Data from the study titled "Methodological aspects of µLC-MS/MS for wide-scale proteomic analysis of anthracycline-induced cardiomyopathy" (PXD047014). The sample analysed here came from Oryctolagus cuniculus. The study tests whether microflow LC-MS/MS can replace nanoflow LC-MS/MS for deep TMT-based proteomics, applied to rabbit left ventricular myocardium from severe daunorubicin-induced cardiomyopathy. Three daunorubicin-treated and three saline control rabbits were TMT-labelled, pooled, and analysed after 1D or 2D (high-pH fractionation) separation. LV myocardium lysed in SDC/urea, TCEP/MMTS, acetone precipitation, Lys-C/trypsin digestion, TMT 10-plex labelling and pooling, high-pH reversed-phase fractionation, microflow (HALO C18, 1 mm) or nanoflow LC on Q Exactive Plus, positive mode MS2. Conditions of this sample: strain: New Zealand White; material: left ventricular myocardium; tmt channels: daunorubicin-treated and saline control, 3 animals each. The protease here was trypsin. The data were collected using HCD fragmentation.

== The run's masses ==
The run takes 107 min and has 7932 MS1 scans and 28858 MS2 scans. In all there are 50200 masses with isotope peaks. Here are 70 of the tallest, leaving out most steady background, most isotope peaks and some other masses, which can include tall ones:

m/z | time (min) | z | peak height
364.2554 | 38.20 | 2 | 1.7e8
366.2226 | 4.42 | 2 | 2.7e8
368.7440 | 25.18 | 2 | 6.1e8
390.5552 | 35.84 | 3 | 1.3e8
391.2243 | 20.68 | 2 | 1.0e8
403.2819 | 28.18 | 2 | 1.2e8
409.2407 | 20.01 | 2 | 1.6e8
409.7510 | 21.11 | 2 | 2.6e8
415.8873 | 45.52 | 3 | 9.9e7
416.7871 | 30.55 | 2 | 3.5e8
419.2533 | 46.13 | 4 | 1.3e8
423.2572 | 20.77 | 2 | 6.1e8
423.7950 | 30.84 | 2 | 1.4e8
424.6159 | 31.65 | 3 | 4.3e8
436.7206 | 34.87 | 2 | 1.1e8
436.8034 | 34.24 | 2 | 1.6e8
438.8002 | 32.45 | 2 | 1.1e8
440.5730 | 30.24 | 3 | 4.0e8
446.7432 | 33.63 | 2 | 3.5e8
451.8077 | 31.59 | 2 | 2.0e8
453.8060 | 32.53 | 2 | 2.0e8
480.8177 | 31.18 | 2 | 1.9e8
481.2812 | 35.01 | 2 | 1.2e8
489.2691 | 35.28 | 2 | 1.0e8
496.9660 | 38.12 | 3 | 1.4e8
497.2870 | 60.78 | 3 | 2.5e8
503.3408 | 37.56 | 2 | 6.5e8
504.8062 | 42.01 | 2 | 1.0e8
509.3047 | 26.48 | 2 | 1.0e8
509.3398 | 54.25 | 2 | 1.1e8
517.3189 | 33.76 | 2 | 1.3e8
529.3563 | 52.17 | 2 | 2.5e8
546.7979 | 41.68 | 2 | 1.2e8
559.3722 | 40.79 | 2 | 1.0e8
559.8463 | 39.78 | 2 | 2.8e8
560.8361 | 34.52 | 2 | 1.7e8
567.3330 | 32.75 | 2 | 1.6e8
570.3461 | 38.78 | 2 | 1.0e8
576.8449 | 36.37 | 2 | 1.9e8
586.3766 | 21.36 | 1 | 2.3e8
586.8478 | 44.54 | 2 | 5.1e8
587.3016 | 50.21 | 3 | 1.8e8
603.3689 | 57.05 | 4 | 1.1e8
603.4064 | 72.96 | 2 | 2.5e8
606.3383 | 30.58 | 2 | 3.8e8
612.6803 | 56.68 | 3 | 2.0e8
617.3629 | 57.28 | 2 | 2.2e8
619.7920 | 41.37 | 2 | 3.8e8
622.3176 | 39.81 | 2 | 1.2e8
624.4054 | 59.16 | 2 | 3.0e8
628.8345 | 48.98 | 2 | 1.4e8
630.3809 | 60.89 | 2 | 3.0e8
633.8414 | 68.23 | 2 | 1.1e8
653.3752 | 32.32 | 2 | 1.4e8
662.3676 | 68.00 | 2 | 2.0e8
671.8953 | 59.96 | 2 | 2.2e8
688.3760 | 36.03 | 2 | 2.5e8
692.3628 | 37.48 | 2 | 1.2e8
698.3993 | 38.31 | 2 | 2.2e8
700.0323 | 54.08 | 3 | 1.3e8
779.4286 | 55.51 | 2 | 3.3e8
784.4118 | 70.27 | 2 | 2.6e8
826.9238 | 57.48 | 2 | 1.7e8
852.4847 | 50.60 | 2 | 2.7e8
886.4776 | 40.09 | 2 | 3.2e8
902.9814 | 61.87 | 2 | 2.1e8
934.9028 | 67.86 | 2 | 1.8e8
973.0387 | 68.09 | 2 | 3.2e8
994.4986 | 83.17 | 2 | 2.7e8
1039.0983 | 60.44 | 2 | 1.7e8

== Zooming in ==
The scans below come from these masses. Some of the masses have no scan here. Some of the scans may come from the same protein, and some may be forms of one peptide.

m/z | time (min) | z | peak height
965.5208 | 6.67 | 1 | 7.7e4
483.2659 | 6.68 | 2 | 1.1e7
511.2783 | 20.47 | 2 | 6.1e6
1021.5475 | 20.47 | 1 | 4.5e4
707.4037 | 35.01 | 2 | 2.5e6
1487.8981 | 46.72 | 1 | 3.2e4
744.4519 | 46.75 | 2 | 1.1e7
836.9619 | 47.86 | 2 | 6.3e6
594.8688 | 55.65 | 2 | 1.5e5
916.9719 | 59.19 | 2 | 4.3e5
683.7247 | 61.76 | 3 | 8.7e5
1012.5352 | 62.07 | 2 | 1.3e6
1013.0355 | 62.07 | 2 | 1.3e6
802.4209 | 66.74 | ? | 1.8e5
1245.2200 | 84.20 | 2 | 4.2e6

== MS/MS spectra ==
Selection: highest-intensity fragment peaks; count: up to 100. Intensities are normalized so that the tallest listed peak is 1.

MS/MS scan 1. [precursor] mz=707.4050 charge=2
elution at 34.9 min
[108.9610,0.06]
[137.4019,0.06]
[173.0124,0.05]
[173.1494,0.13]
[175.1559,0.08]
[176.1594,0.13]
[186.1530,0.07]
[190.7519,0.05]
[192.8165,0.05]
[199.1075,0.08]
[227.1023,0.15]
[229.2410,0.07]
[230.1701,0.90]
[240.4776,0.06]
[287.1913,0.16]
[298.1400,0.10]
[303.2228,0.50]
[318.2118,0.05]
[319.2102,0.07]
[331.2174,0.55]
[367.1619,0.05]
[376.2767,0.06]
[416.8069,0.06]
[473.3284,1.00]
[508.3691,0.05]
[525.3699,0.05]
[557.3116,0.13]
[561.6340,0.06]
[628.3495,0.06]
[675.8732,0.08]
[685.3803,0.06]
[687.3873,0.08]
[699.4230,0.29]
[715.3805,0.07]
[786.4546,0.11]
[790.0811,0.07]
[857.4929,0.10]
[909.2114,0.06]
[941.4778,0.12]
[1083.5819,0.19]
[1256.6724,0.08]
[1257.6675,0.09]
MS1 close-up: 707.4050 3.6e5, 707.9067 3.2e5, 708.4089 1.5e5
Ions assigned: 199.11 -> internal PE-CO; 227.10 -> internal PE; 230.17 -> intact tag; 298.14 -> internal PEA; 303.22 -> a1; 331.22 -> b1; 376.28 -> y1; 473.33 -> y2; 557.31 -> b3; 628.35 -> b4; 687.39 -> a5; 699.42 -> y4; 715.38 -> b5; 786.45 -> y5; 857.49 -> y6; 941.48 -> b7; 1083.58 -> y8
Assignment: [TMT6plex]-TPEASPEPK[TMT6plex]
Chance of being right: 0.99
Next best: none
Protein: 26S proteasome non-ATPase regulatory subunit 1 (PSMD1, A0A5F9DAT4)

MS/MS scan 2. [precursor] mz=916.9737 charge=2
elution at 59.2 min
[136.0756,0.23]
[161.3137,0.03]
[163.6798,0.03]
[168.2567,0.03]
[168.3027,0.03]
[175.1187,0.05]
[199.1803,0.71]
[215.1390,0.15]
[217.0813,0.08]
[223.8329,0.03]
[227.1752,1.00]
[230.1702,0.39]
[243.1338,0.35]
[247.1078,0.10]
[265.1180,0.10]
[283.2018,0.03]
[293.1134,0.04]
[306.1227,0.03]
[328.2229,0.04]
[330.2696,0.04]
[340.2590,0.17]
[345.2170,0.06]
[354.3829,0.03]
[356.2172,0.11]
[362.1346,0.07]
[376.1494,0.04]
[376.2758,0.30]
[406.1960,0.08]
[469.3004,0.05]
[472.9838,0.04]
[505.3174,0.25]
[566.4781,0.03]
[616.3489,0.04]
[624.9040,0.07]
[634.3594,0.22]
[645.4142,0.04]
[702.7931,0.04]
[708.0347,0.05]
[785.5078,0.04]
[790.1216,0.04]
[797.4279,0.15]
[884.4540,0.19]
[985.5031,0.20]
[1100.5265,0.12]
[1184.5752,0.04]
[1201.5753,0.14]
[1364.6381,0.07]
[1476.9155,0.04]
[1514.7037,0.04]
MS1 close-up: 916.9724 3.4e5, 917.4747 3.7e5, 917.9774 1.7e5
Ions assigned: 136.08 -> Y immonium; 199.18 -> a2; 215.14 -> internal LE-CO; 217.08 -> internal TD; 227.18 -> b2; 230.17 -> intact tag; 243.13 -> internal LE; 247.11 -> internal YT-H2O; 265.12 -> internal YT; 293.11 -> internal EY; 340.26 -> b3; 356.22 -> internal LLE; 376.28 -> y1; 406.20 -> internal LEY; 469.30 -> b4; 505.32 -> y2; 616.35 -> y3-H2O; 634.36 -> y3; 797.43 -> y4; 884.45 -> y5; 985.50 -> y6; 1100.53 -> y7; 1201.58 -> y8; 1364.64 -> y9
Assignment: LLLEYTDTSYEEK[TMT6plex]
Chance of being right: 0.99
Next best: none
Protein: Glutathione S-transferase (GSTM3, G1T0R9)

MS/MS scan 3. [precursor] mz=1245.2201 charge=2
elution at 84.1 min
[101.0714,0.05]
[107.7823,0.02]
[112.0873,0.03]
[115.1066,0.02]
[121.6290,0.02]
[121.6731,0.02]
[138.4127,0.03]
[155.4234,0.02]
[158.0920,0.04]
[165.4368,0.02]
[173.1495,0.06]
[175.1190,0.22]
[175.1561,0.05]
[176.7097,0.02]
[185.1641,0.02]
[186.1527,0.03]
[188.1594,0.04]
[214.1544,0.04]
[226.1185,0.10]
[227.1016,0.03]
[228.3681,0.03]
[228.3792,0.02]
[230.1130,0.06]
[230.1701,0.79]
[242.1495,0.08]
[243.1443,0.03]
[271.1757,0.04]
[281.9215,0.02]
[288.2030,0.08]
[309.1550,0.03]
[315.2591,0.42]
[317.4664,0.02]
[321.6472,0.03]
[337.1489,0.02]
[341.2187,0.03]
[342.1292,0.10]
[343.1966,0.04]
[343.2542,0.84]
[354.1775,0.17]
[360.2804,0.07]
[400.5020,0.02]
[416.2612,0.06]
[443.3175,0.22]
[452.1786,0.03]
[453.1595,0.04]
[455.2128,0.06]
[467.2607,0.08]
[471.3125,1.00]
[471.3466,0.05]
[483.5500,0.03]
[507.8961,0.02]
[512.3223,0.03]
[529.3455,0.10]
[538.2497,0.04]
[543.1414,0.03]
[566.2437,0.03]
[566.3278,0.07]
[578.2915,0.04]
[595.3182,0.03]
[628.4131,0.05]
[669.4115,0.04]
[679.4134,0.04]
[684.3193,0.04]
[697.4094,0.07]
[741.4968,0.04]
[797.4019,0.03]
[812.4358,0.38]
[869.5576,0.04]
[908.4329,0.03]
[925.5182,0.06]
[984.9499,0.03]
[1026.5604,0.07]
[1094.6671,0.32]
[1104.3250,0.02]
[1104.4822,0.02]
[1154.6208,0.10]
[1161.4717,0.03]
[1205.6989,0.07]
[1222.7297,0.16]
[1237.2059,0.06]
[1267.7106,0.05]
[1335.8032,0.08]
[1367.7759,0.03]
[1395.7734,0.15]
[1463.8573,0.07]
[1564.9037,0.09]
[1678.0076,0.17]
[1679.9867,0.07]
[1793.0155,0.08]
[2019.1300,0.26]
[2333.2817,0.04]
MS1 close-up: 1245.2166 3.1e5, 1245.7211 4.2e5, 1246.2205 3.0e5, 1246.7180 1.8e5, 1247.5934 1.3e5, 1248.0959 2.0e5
Ions assigned: 101.07 -> Q immonium; 112.09 -> R-NH3 immonium; 158.09 -> y1-NH3; 175.12 -> y1; 214.15 -> internal QI-CO; 226.12 -> internal QP; 227.10 -> internal PE; 230.11 -> internal TQ; 230.17 -> intact tag; 242.15 -> internal QI; 271.18 -> y2-NH3; 288.20 -> y2; 315.26 -> a1; 341.22 -> internal QLV; 342.13 -> internal PED; 343.20 -> internal ITQ; 343.25 -> b1; 354.18 -> internal QPQ; 416.26 -> y3; 443.32 -> a2; 455.21 -> internal PEDI; 467.26 -> internal QIQP; 471.31 -> b2; 512.32 -> y4-NH3; 529.35 -> y4; 566.33 -> internal PQQLV; 628.41 -> y5; 669.41 -> a4; 679.41 -> internal PQQLVL; 684.32 -> internal PEDITQ; 697.41 -> b4; 741.50 -> y6; 812.44 -> b5; 869.56 -> y7; 925.52 -> b6; 1026.56 -> b7; 1094.67 -> y9; 1154.62 -> b8; 1205.70 -> y10-NH3; 1222.73 -> y10; 1267.71 -> b9; 1335.80 -> y11; 1367.78 -> a10; 1395.77 -> b10; 1463.86 -> y12; 1564.90 -> y13; 1678.01 -> y14; 1793.02 -> y15; 2019.13 -> y17
Assignment: [TMT6plex]-LQPEDITQIQPQQLVLQLR
Chance of being right: 0.99
Next best: none
Protein: Integrin beta (ITGB1, G1SK33)

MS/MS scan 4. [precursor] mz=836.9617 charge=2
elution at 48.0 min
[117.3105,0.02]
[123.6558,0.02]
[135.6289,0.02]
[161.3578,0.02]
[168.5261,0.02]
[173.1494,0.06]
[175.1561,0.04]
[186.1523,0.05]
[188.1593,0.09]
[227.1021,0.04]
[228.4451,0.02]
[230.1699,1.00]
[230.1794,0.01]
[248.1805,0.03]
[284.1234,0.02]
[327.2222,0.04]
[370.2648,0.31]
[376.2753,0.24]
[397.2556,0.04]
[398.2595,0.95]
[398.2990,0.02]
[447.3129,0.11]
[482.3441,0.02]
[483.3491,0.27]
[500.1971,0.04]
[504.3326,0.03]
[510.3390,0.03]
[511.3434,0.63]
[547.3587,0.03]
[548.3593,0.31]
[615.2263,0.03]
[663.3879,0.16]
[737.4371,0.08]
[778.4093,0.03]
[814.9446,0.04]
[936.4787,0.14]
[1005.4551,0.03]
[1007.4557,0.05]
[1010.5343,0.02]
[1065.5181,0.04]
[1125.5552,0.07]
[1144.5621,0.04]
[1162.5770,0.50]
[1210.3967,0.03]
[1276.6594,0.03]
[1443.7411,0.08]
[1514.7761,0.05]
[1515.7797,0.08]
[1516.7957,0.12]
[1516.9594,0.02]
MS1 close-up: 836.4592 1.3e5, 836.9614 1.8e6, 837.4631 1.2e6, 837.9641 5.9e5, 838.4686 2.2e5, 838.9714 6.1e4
Ions assigned: 227.10 -> internal PE; 230.17 -> intact tag; 284.12 -> internal PEG; 327.22 -> b1; 370.26 -> a2; 376.28 -> y1; 398.26 -> b2; 447.31 -> y2; 483.35 -> a3; 500.20 -> internal PEGTD; 511.34 -> b3; 548.36 -> y3; 615.23 -> internal PEGTDD; 663.39 -> y4; 737.44 -> b5; 778.41 -> y5; 936.48 -> y7; 1010.53 -> b8; 1065.52 -> y8; 1125.56 -> b9; 1144.56 -> y9-H2O; 1162.58 -> y9
Assignment: [TMT6plex]-PALPEGTDDTAK[TMT6plex]
Chance of being right: 0.99
Next best: none
Protein: Gelsolin (GSN, A0A5F9C0T5)

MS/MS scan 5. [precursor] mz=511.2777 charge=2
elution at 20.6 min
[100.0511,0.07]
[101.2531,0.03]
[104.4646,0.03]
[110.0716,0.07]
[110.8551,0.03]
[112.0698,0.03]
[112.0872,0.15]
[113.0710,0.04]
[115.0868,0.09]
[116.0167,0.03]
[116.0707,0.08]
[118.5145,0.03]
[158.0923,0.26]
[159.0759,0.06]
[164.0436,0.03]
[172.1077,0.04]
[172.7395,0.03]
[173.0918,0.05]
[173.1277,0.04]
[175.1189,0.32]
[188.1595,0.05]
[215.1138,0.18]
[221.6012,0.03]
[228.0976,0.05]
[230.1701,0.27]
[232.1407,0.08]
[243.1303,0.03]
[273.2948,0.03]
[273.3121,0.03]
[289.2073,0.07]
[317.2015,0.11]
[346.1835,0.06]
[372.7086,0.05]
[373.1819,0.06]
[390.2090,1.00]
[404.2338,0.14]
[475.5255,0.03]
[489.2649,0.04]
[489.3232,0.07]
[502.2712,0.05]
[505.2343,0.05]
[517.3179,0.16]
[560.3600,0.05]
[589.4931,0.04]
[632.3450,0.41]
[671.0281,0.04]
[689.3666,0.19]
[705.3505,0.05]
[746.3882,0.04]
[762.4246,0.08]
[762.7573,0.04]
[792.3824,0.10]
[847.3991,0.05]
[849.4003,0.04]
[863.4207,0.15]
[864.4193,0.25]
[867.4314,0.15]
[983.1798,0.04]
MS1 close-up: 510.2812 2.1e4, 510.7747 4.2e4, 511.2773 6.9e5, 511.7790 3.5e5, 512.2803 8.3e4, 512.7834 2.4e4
Ions assigned: 112.09 -> R-NH3 immonium; 158.09 -> y1-NH3; 159.08 -> internal GT; 175.12 -> y1; 215.11 -> y2-NH3; 230.17 -> intact tag; 232.14 -> y2; 289.21 -> a1; 317.20 -> b1; 373.18 -> y4-NH3; 390.21 -> y4; 404.23 -> b2; 489.32 -> a3; 502.27 -> p-H2O++; 505.23 -> y5; 517.32 -> b3; 632.35 -> b4; 689.37 -> b5; 705.35 -> y7
Assignment: [TMT6plex]-SSLDGTGR
Chance of being right: 0.99
Next best: none
Protein: Nidogen-2 (NID2, A0A5F9CU78)

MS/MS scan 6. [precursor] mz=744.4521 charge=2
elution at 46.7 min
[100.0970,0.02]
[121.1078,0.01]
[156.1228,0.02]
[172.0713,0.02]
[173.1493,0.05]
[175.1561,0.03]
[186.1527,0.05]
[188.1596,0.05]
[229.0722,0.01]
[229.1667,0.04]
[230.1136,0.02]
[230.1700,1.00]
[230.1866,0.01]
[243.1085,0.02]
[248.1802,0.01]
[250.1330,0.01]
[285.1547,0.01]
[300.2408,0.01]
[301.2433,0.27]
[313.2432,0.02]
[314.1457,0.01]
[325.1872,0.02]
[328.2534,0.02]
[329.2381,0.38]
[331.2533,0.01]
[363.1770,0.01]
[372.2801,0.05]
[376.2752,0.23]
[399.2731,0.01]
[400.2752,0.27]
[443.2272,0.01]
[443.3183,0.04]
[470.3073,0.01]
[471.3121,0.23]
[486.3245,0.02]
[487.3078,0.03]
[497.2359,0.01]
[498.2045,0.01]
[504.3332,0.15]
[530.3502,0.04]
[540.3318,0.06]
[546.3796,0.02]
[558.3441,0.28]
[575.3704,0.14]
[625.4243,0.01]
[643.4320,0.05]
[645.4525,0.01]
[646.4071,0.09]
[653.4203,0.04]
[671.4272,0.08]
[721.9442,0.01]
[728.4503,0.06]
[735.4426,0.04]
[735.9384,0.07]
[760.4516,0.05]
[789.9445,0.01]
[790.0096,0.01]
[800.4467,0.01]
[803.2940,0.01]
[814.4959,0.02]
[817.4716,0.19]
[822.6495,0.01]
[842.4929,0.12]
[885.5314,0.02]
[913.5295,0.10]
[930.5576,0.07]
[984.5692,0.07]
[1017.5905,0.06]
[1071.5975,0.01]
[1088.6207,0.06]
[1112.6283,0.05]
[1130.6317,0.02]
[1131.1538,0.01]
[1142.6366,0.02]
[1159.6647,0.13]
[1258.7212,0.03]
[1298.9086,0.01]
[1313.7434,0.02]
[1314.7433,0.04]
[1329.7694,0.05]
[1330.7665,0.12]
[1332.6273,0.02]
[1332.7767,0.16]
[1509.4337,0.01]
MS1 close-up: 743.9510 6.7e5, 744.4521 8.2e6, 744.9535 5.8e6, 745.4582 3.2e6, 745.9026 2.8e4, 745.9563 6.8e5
Ions assigned: 172.07 -> internal GN; 230.11 -> internal AAS; 230.17 -> intact tag; 243.11 -> internal GNA; 285.15 -> internal IGN; 301.24 -> a1; 314.15 -> internal GNAA; 329.24 -> b1; 372.28 -> a2; 376.28 -> y1; 400.28 -> b2; 443.32 -> a3; 471.31 -> b3; 486.32 -> y2-H2O; 487.31 -> y2-NH3; 504.33 -> y2; 530.35 -> a4; 540.33 -> b4-H2O; 558.34 -> b4; 575.37 -> y3; 643.43 -> a5; 646.41 -> y4; 653.42 -> b5-H2O; 671.43 -> b5; 728.45 -> b6; 735.44 -> p-H2O++; 735.94 -> p-NH3++; 760.45 -> y5; 800.45 -> y6-NH3; 814.50 -> a7; 817.47 -> y6; 842.49 -> b7; 885.53 -> a8; 913.53 -> b8; 930.56 -> y7; 984.57 -> b9; 1017.59 -> y8; 1071.60 -> y9-NH3; 1088.62 -> y9; 1112.63 -> b10; 1142.64 -> y10-NH3; 1159.66 -> y10
Assignment: [TMT6plex]-VAASIGNAAQK[TMT6plex]
Chance of being right: 0.99
Next best: none
Protein: PDZ and LIM domain 1 (PDLIM1, G1T5T8)

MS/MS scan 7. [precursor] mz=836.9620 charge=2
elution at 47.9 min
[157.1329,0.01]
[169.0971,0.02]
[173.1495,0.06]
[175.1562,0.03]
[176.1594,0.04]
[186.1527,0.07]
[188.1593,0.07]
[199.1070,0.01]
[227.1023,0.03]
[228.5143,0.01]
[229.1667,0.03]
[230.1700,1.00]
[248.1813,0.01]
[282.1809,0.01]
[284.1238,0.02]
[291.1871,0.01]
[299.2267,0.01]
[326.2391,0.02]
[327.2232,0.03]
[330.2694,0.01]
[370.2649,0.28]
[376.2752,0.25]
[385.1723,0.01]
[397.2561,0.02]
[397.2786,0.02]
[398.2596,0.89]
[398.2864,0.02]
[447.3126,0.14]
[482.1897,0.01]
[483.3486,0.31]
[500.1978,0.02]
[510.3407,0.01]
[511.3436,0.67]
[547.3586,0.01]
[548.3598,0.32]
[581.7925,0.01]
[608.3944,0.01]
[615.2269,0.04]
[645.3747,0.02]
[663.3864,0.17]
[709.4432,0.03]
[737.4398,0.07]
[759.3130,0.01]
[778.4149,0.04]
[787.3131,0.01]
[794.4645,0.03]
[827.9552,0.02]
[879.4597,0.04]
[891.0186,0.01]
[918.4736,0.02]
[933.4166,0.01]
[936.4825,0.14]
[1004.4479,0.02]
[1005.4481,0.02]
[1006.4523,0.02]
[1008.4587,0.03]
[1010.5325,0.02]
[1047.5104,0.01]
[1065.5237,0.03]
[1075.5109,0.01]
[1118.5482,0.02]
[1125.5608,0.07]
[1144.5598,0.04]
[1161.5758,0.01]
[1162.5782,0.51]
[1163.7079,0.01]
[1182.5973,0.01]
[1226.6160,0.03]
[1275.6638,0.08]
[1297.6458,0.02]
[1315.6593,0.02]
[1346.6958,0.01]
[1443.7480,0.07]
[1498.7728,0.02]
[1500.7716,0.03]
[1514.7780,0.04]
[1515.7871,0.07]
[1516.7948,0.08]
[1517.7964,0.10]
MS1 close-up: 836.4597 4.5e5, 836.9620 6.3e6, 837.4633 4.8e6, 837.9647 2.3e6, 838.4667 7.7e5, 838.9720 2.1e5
The same precursor as scan 4 and at about the same time. Recurring here: scan 4's y1, y2, y3, y4, y5, y7, y8 and y9.
Ions assigned: 199.11 -> internal PE-CO; 227.10 -> internal PE; 230.17 -> intact tag; 282.18 -> internal ALP; 284.12 -> internal PEG; 299.23 -> a1; 327.22 -> b1; 370.26 -> a2; 376.28 -> y1; 385.17 -> internal PEGT; 398.26 -> b2; 447.31 -> y2; 483.35 -> a3; 500.20 -> internal PEGTD; 511.34 -> b3; 548.36 -> y3; 581.79 -> y9++; 608.39 -> b4; 615.23 -> internal PEGTDD; 645.37 -> y4-H2O; 663.39 -> y4; 709.44 -> a5; 737.44 -> b5; 778.41 -> y5; 794.46 -> b6; 827.96 -> p-H2O++; 879.46 -> y6; 918.47 -> y7-H2O; 936.48 -> y7; 1010.53 -> b8; 1047.51 -> y8-H2O; 1065.52 -> y8; 1125.56 -> b9; 1144.56 -> y9-H2O; 1162.58 -> y9; 1226.62 -> b10; 1275.66 -> y10; 1297.65 -> b11; 1346.70 -> y11
Assignment: [TMT6plex]-PALPEGTDDTAK[TMT6plex]
Chance of being right: 0.99
Next best: none
Protein: Gelsolin (GSN, A0A5F9C0T5)

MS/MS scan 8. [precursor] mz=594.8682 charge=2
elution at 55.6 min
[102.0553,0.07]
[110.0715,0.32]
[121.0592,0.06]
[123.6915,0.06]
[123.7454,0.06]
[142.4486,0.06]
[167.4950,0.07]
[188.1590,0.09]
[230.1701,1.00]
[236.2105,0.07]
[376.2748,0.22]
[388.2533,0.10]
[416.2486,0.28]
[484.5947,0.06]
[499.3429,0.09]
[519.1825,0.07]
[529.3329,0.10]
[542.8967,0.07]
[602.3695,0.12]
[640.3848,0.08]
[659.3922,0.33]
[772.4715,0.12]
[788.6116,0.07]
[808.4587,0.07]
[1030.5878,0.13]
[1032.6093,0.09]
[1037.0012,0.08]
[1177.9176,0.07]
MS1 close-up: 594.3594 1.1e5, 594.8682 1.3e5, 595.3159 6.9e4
Ions assigned: 230.17 -> intact tag; 388.25 -> a1; 416.25 -> b1; 529.33 -> b2; 602.37 -> y6; 659.39 -> y7; 772.47 -> y8
Assignment: [TMT6plex]-WLGLGGVTR via the M+1 peak
Chance of being right: 0.25
Next best: [TMT6plex]-WLISQRR via the M+1 peak, probability 0.05
The fragments do not clearly separate these candidates.
Protein: Eukaryotic translation initiation factor 4H (EIF4H, G1TE76), if the peptide is right

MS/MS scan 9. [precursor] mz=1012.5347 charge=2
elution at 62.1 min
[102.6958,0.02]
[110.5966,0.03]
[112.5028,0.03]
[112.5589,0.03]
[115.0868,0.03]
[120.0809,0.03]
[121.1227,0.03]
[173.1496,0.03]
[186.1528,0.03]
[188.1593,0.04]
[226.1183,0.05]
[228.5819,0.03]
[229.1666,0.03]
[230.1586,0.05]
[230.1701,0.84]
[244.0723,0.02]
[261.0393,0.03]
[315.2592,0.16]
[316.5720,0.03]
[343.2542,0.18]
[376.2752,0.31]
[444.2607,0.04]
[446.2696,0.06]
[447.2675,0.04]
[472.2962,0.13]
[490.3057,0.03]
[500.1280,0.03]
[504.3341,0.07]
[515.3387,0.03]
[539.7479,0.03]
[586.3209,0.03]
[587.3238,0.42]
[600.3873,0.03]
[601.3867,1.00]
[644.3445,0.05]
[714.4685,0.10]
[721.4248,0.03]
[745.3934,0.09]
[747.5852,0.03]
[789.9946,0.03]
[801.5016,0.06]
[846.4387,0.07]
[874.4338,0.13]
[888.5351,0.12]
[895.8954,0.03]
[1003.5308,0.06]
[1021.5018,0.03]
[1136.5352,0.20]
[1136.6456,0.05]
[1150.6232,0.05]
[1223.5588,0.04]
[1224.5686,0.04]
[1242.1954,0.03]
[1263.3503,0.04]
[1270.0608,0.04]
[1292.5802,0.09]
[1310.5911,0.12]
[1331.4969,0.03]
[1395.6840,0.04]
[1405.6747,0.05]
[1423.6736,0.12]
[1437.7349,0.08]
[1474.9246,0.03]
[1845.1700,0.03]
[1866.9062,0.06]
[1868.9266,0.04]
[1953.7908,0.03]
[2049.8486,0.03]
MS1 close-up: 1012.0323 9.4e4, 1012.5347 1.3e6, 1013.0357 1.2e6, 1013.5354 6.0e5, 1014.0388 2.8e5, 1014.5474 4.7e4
Ions assigned: 120.08 -> F immonium; 226.12 -> internal PQ; 230.17 -> intact tag; 315.26 -> a1; 343.25 -> b1; 376.28 -> y1; 472.30 -> b2; 504.33 -> y2; 587.32 -> b3; 601.39 -> y3; 644.34 -> b4; 714.47 -> y4; 745.39 -> b5; 801.50 -> y5; 846.44 -> a6; 874.43 -> b6; 888.54 -> y6; 1003.53 -> p-H2O++; 1021.50 -> b7; 1136.54 -> b8; 1150.62 -> y8; 1223.56 -> b9; 1224.57 -> b9 isotope; 1292.58 -> b10-H2O; 1310.59 -> b10; 1395.68 -> a11; 1405.67 -> b11-H2O; 1423.67 -> b11; 1437.73 -> y11
Assignment: [TMT6plex]-LEDGTEFDSSLPQK[TMT6plex]
Chance of being right: 0.99
Next best: none
Protein: peptidylprolyl isomerase (FKBP2, A0A5F9D355)

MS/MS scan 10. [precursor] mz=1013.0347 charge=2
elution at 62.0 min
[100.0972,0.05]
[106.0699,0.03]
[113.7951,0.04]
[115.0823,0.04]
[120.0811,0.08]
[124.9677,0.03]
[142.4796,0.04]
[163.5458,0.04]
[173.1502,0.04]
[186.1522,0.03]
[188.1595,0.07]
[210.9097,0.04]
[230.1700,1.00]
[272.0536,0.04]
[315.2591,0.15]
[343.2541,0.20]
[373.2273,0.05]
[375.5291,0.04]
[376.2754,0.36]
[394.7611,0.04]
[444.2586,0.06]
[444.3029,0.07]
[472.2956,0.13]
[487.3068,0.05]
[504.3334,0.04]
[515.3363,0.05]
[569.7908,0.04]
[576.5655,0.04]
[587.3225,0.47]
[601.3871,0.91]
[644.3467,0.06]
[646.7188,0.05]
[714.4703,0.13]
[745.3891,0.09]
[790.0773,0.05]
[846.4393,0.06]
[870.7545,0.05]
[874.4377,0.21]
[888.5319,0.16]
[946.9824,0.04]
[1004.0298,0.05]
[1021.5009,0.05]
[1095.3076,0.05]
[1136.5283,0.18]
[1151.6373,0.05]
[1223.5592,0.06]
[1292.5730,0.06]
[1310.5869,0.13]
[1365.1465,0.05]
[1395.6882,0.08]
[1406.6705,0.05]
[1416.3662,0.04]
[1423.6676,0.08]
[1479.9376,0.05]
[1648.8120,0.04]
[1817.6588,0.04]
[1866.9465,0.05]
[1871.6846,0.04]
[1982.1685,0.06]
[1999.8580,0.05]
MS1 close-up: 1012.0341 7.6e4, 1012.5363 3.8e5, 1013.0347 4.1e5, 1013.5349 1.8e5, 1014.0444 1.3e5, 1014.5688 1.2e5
Ions assigned: 120.08 -> F immonium; 230.17 -> intact tag; 315.26 -> a1; 343.25 -> b1; 376.28 -> y1; 444.30 -> a2; 472.30 -> b2; 487.31 -> y2-NH3; 504.33 -> y2; 587.32 -> b3; 601.39 -> y3; 644.35 -> b4; 714.47 -> y4; 745.39 -> b5; 846.44 -> a6; 874.44 -> b6; 888.53 -> y6; 1021.50 -> b7; 1136.53 -> b8; 1223.56 -> b9; 1292.57 -> b10-H2O; 1310.59 -> b10; 1395.69 -> a11; 1423.67 -> b11
Assignment: [TMT6plex]-LEDGTEFDSSLPQK[TMT6plex] via the M+1 peak
Chance of being right: 0.99
Next best: none
Protein: peptidylprolyl isomerase (FKBP2, A0A5F9D355)

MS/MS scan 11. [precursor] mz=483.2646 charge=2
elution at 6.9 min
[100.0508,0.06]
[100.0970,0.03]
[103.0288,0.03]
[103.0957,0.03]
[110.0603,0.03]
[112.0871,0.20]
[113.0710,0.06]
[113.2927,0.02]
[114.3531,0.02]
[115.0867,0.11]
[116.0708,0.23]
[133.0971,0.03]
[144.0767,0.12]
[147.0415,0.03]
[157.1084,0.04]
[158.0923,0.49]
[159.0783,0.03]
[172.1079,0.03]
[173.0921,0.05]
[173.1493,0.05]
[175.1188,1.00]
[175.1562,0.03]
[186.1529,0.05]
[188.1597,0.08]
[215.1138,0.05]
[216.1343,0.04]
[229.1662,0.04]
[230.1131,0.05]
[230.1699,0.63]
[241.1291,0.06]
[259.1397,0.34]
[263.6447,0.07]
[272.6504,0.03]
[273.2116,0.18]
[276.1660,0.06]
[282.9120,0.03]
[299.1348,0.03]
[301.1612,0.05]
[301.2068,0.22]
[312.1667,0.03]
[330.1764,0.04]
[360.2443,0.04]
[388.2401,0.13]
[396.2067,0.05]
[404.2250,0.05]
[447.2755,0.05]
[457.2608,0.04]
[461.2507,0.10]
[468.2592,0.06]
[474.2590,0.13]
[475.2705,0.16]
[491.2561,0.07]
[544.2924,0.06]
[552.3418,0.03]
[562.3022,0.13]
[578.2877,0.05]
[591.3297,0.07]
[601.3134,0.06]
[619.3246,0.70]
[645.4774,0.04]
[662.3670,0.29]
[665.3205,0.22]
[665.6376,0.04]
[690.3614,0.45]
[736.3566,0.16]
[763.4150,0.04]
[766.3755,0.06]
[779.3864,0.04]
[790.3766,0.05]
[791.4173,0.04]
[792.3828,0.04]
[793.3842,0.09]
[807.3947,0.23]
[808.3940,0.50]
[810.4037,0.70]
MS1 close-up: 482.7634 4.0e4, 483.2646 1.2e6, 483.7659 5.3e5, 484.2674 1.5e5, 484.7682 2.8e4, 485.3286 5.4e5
Ions assigned: 112.09 -> R-NH3 immonium; 157.11 -> y1-H2O; 158.09 -> y1-NH3; 173.09 -> internal AT; 175.12 -> y1; 230.11 -> internal GAT; 230.17 -> intact tag; 259.14 -> y2-NH3; 273.21 -> a1; 276.17 -> y2; 301.21 -> b1; 330.18 -> y3-NH3; 360.24 -> a2; 388.24 -> b2; 404.23 -> y4; 447.28 -> a3; 457.26 -> b3-H2O; 474.26 -> p-H2O++; 475.27 -> b3; 491.26 -> y5; 544.29 -> b4-H2O; 562.30 -> b4; 578.29 -> y6; 591.33 -> a5; 601.31 -> b5-H2O; 619.32 -> b5; 662.37 -> a6; 665.32 -> y7; 690.36 -> b6
Assignment: [TMT6plex]-ASSSGATR
Chance of being right: 0.99
Next best: none
Protein: Gelsolin (GSN, A0A5F9C0T5)

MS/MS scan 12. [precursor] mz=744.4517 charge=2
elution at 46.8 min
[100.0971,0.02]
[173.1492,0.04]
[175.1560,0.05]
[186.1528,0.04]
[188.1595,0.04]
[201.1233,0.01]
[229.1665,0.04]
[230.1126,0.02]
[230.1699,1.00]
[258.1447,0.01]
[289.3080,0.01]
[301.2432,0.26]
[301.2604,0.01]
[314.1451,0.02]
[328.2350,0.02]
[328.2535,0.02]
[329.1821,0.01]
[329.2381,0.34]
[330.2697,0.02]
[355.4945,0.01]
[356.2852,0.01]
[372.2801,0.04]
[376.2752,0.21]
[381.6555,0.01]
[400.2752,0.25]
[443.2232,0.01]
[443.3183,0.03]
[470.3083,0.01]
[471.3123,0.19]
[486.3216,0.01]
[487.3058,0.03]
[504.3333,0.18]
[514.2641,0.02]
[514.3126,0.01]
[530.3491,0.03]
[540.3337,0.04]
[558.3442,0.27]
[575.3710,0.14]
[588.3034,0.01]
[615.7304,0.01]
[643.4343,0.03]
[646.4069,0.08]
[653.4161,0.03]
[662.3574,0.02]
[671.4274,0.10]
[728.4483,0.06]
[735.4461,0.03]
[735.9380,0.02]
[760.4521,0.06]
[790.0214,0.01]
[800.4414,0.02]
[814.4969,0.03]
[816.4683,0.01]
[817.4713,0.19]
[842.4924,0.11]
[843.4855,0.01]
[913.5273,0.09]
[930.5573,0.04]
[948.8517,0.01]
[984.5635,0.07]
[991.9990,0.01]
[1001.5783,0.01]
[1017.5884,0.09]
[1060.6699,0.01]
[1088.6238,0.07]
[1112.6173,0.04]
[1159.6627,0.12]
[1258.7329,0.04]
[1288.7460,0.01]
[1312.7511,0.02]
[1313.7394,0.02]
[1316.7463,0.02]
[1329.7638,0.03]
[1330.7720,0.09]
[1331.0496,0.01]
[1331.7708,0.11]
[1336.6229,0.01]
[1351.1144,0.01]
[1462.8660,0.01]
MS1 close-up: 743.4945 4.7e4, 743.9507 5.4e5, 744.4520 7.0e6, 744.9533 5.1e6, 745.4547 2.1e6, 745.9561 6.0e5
Same precursor as scan 6 and at about the same time. Recurring here: that scan's y3, y4, y5, y6, y7, y8, y9 and y10.
Ions assigned: 201.12 -> internal SI; 230.11 -> internal AAS; 230.17 -> intact tag; 258.14 -> internal SIG; 301.24 -> a1; 314.15 -> internal GNAA; 329.18 -> internal ASIG; 329.24 -> b1; 372.28 -> a2; 376.28 -> y1; 400.28 -> b2; 443.32 -> a3; 471.31 -> b3; 486.32 -> y2-H2O; 487.31 -> y2-NH3; 504.33 -> y2; 530.35 -> a4; 540.33 -> b4-H2O; 558.34 -> b4; 575.37 -> y3; 643.43 -> a5; 646.41 -> y4; 653.42 -> b5-H2O; 671.43 -> b5; 728.45 -> b6; 735.45 -> p-H2O++; 735.94 -> p-NH3++; 760.45 -> y5; 800.44 -> y6-NH3; 814.50 -> a7; 817.47 -> y6; 842.49 -> b7; 913.53 -> b8; 930.56 -> y7; 984.56 -> b9; 1017.59 -> y8; 1088.62 -> y9; 1112.62 -> b10; 1159.66 -> y10
Assignment: [TMT6plex]-VAASIGNAAQK[TMT6plex]
Chance of being right: 0.99
Next best: none
Protein: PDZ and LIM domain 1 (PDLIM1, G1T5T8)

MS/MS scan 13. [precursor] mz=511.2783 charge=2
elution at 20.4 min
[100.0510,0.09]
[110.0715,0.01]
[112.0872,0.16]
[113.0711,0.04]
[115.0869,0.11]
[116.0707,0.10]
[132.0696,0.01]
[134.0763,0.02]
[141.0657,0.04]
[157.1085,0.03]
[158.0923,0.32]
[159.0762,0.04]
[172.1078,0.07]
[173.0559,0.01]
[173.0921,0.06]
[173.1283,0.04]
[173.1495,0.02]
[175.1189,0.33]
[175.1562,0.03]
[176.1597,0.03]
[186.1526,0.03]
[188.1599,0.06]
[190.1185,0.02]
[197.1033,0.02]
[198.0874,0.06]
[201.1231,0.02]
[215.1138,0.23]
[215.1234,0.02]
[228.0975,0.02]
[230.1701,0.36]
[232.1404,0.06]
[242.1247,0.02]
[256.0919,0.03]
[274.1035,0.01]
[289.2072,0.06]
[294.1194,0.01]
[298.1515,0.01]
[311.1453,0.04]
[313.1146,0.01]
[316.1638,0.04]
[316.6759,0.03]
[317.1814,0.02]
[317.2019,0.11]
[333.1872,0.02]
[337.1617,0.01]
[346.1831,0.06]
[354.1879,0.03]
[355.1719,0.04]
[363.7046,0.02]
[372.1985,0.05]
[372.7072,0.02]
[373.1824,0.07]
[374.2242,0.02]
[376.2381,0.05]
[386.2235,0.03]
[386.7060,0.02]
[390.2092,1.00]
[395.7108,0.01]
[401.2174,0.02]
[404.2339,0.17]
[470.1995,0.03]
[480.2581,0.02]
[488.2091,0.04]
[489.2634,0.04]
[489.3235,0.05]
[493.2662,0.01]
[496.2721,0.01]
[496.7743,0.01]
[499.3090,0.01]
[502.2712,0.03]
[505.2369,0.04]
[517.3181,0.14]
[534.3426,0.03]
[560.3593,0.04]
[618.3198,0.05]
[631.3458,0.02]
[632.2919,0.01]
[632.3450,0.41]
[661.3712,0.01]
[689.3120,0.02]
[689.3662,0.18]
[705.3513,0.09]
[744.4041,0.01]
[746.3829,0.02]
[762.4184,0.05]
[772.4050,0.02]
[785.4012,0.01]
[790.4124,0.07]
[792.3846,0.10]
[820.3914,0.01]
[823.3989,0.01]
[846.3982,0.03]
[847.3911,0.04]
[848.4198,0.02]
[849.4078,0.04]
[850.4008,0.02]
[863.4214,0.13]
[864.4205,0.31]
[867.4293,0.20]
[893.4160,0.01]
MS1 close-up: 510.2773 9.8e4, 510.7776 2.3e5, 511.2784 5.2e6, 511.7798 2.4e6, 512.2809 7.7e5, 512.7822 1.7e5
The same precursor as scan 5 and at about the same time. Recurring here: that scan's b3, b4, b5, y1, y2, y4, y5 and y7.
Ions assigned: 112.09 -> R-NH3 immonium; 141.07 -> internal GT-H2O; 157.11 -> y1-H2O; 158.09 -> y1-NH3; 159.08 -> internal GT; 173.06 -> internal DG; 173.13 -> internal SL-CO; 175.12 -> y1; 201.12 -> internal SL; 215.11 -> y2-NH3; 230.17 -> intact tag; 232.14 -> y2; 256.09 -> internal DGT-H2O; 274.10 -> internal DGT; 289.21 -> a1; 316.16 -> y3-NH3; 317.20 -> b1; 333.19 -> y3; 372.20 -> y4-H2O; 373.18 -> y4-NH3; 376.24 -> a2; 386.22 -> b2-H2O; 390.21 -> y4; 404.23 -> b2; 488.21 -> y5-NH3; 489.32 -> a3; 499.31 -> b3-H2O; 502.27 -> p-H2O++; 505.24 -> y5; 517.32 -> b3; 618.32 -> y6; 632.35 -> b4; 661.37 -> a5; 689.37 -> b5; 705.35 -> y7; 762.42 -> a6; 772.41 -> b6-H2O; 790.41 -> b6
Assignment: [TMT6plex]-SSLDGTGR
Chance of being right: 0.99
Next best: none
Protein: Nidogen-2 (NID2, A0A5F9CU78)

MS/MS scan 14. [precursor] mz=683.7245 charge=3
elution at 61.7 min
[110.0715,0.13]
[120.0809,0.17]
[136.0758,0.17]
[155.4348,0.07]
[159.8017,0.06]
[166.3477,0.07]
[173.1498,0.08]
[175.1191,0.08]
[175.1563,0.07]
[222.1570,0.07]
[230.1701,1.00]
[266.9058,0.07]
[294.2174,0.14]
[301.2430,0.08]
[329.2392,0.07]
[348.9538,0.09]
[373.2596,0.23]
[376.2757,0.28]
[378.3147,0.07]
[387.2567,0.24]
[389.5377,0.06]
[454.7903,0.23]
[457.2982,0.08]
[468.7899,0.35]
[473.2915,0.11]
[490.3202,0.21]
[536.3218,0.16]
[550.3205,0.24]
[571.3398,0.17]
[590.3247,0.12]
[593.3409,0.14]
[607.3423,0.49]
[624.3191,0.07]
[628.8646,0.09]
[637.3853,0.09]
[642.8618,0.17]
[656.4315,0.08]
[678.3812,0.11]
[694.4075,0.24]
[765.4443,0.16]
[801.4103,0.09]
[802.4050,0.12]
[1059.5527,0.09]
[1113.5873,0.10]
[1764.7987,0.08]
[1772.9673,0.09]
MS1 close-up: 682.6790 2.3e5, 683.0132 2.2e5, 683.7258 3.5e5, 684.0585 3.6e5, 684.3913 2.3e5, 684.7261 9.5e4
Ions assigned: 120.08 -> F immonium; 136.08 -> Y immonium; 230.17 -> intact tag; 294.22 -> b1++; 376.28 -> y1; 387.26 -> b2++; 468.79 -> b3++; 473.29 -> y2-NH3; 490.32 -> y2; 550.32 -> b4++; 607.34 -> b5++; 637.39 -> y3; 642.86 -> b6++; 678.38 -> b7++; 694.41 -> y4; 765.44 -> y5; 1113.59 -> y8
Assignment: [TMT6plex]-K[TMT6plex]WYYNAAGFNK[TMT6plex]
Chance of being right: 0.99
Next best: none
Protein: Cytochrome b-c1 complex subunit 7 (LOC100337966, A0A5F9DPU5)

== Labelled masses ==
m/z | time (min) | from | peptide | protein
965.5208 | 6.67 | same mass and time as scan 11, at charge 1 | [TMT6plex]-ASSSGATR | GSN
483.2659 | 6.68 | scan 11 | [TMT6plex]-ASSSGATR | GSN
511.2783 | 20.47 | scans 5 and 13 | [TMT6plex]-SSLDGTGR | NID2
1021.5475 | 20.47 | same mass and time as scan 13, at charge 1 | [TMT6plex]-SSLDGTGR | NID2
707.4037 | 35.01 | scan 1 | [TMT6plex]-TPEASPEPK[TMT6plex] | PSMD1
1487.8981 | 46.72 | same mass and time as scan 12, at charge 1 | [TMT6plex]-VAASIGNAAQK[TMT6plex] | PDLIM1
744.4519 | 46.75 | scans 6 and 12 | [TMT6plex]-VAASIGNAAQK[TMT6plex] | PDLIM1
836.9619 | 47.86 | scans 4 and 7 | [TMT6plex]-PALPEGTDDTAK[TMT6plex] | GSN
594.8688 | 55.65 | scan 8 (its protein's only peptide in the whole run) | [TMT6plex]-WLGLGGVTR via the M+1 peak (only a guess) | EIF4H, if the peptide is right (rests on one peptide)
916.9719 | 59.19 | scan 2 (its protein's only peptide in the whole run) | LLLEYTDTSYEEK[TMT6plex] | GSTM3 (rests on one peptide)
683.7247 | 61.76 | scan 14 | [TMT6plex]-K[TMT6plex]WYYNAAGFNK[TMT6plex] | Cytochrome b-c1 complex subunit 7 (A0A5F9DPU5)
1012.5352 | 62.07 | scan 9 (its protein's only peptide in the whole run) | [TMT6plex]-LEDGTEFDSSLPQK[TMT6plex] | FKBP2 (rests on one peptide)
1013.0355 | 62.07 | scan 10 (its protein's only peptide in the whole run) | [TMT6plex]-LEDGTEFDSSLPQK[TMT6plex] via the M+1 peak | FKBP2 (rests on one peptide)
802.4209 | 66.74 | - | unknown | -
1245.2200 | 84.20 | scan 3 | [TMT6plex]-LQPEDITQIQPQQLVLQLR | ITGB1

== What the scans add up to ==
- Scans 4, 7 and 11: 2 peptides of Gelsolin (GSN, A0A5F9C0T5). These scans cover residues 273-284 and 552-559 of its 764 residues.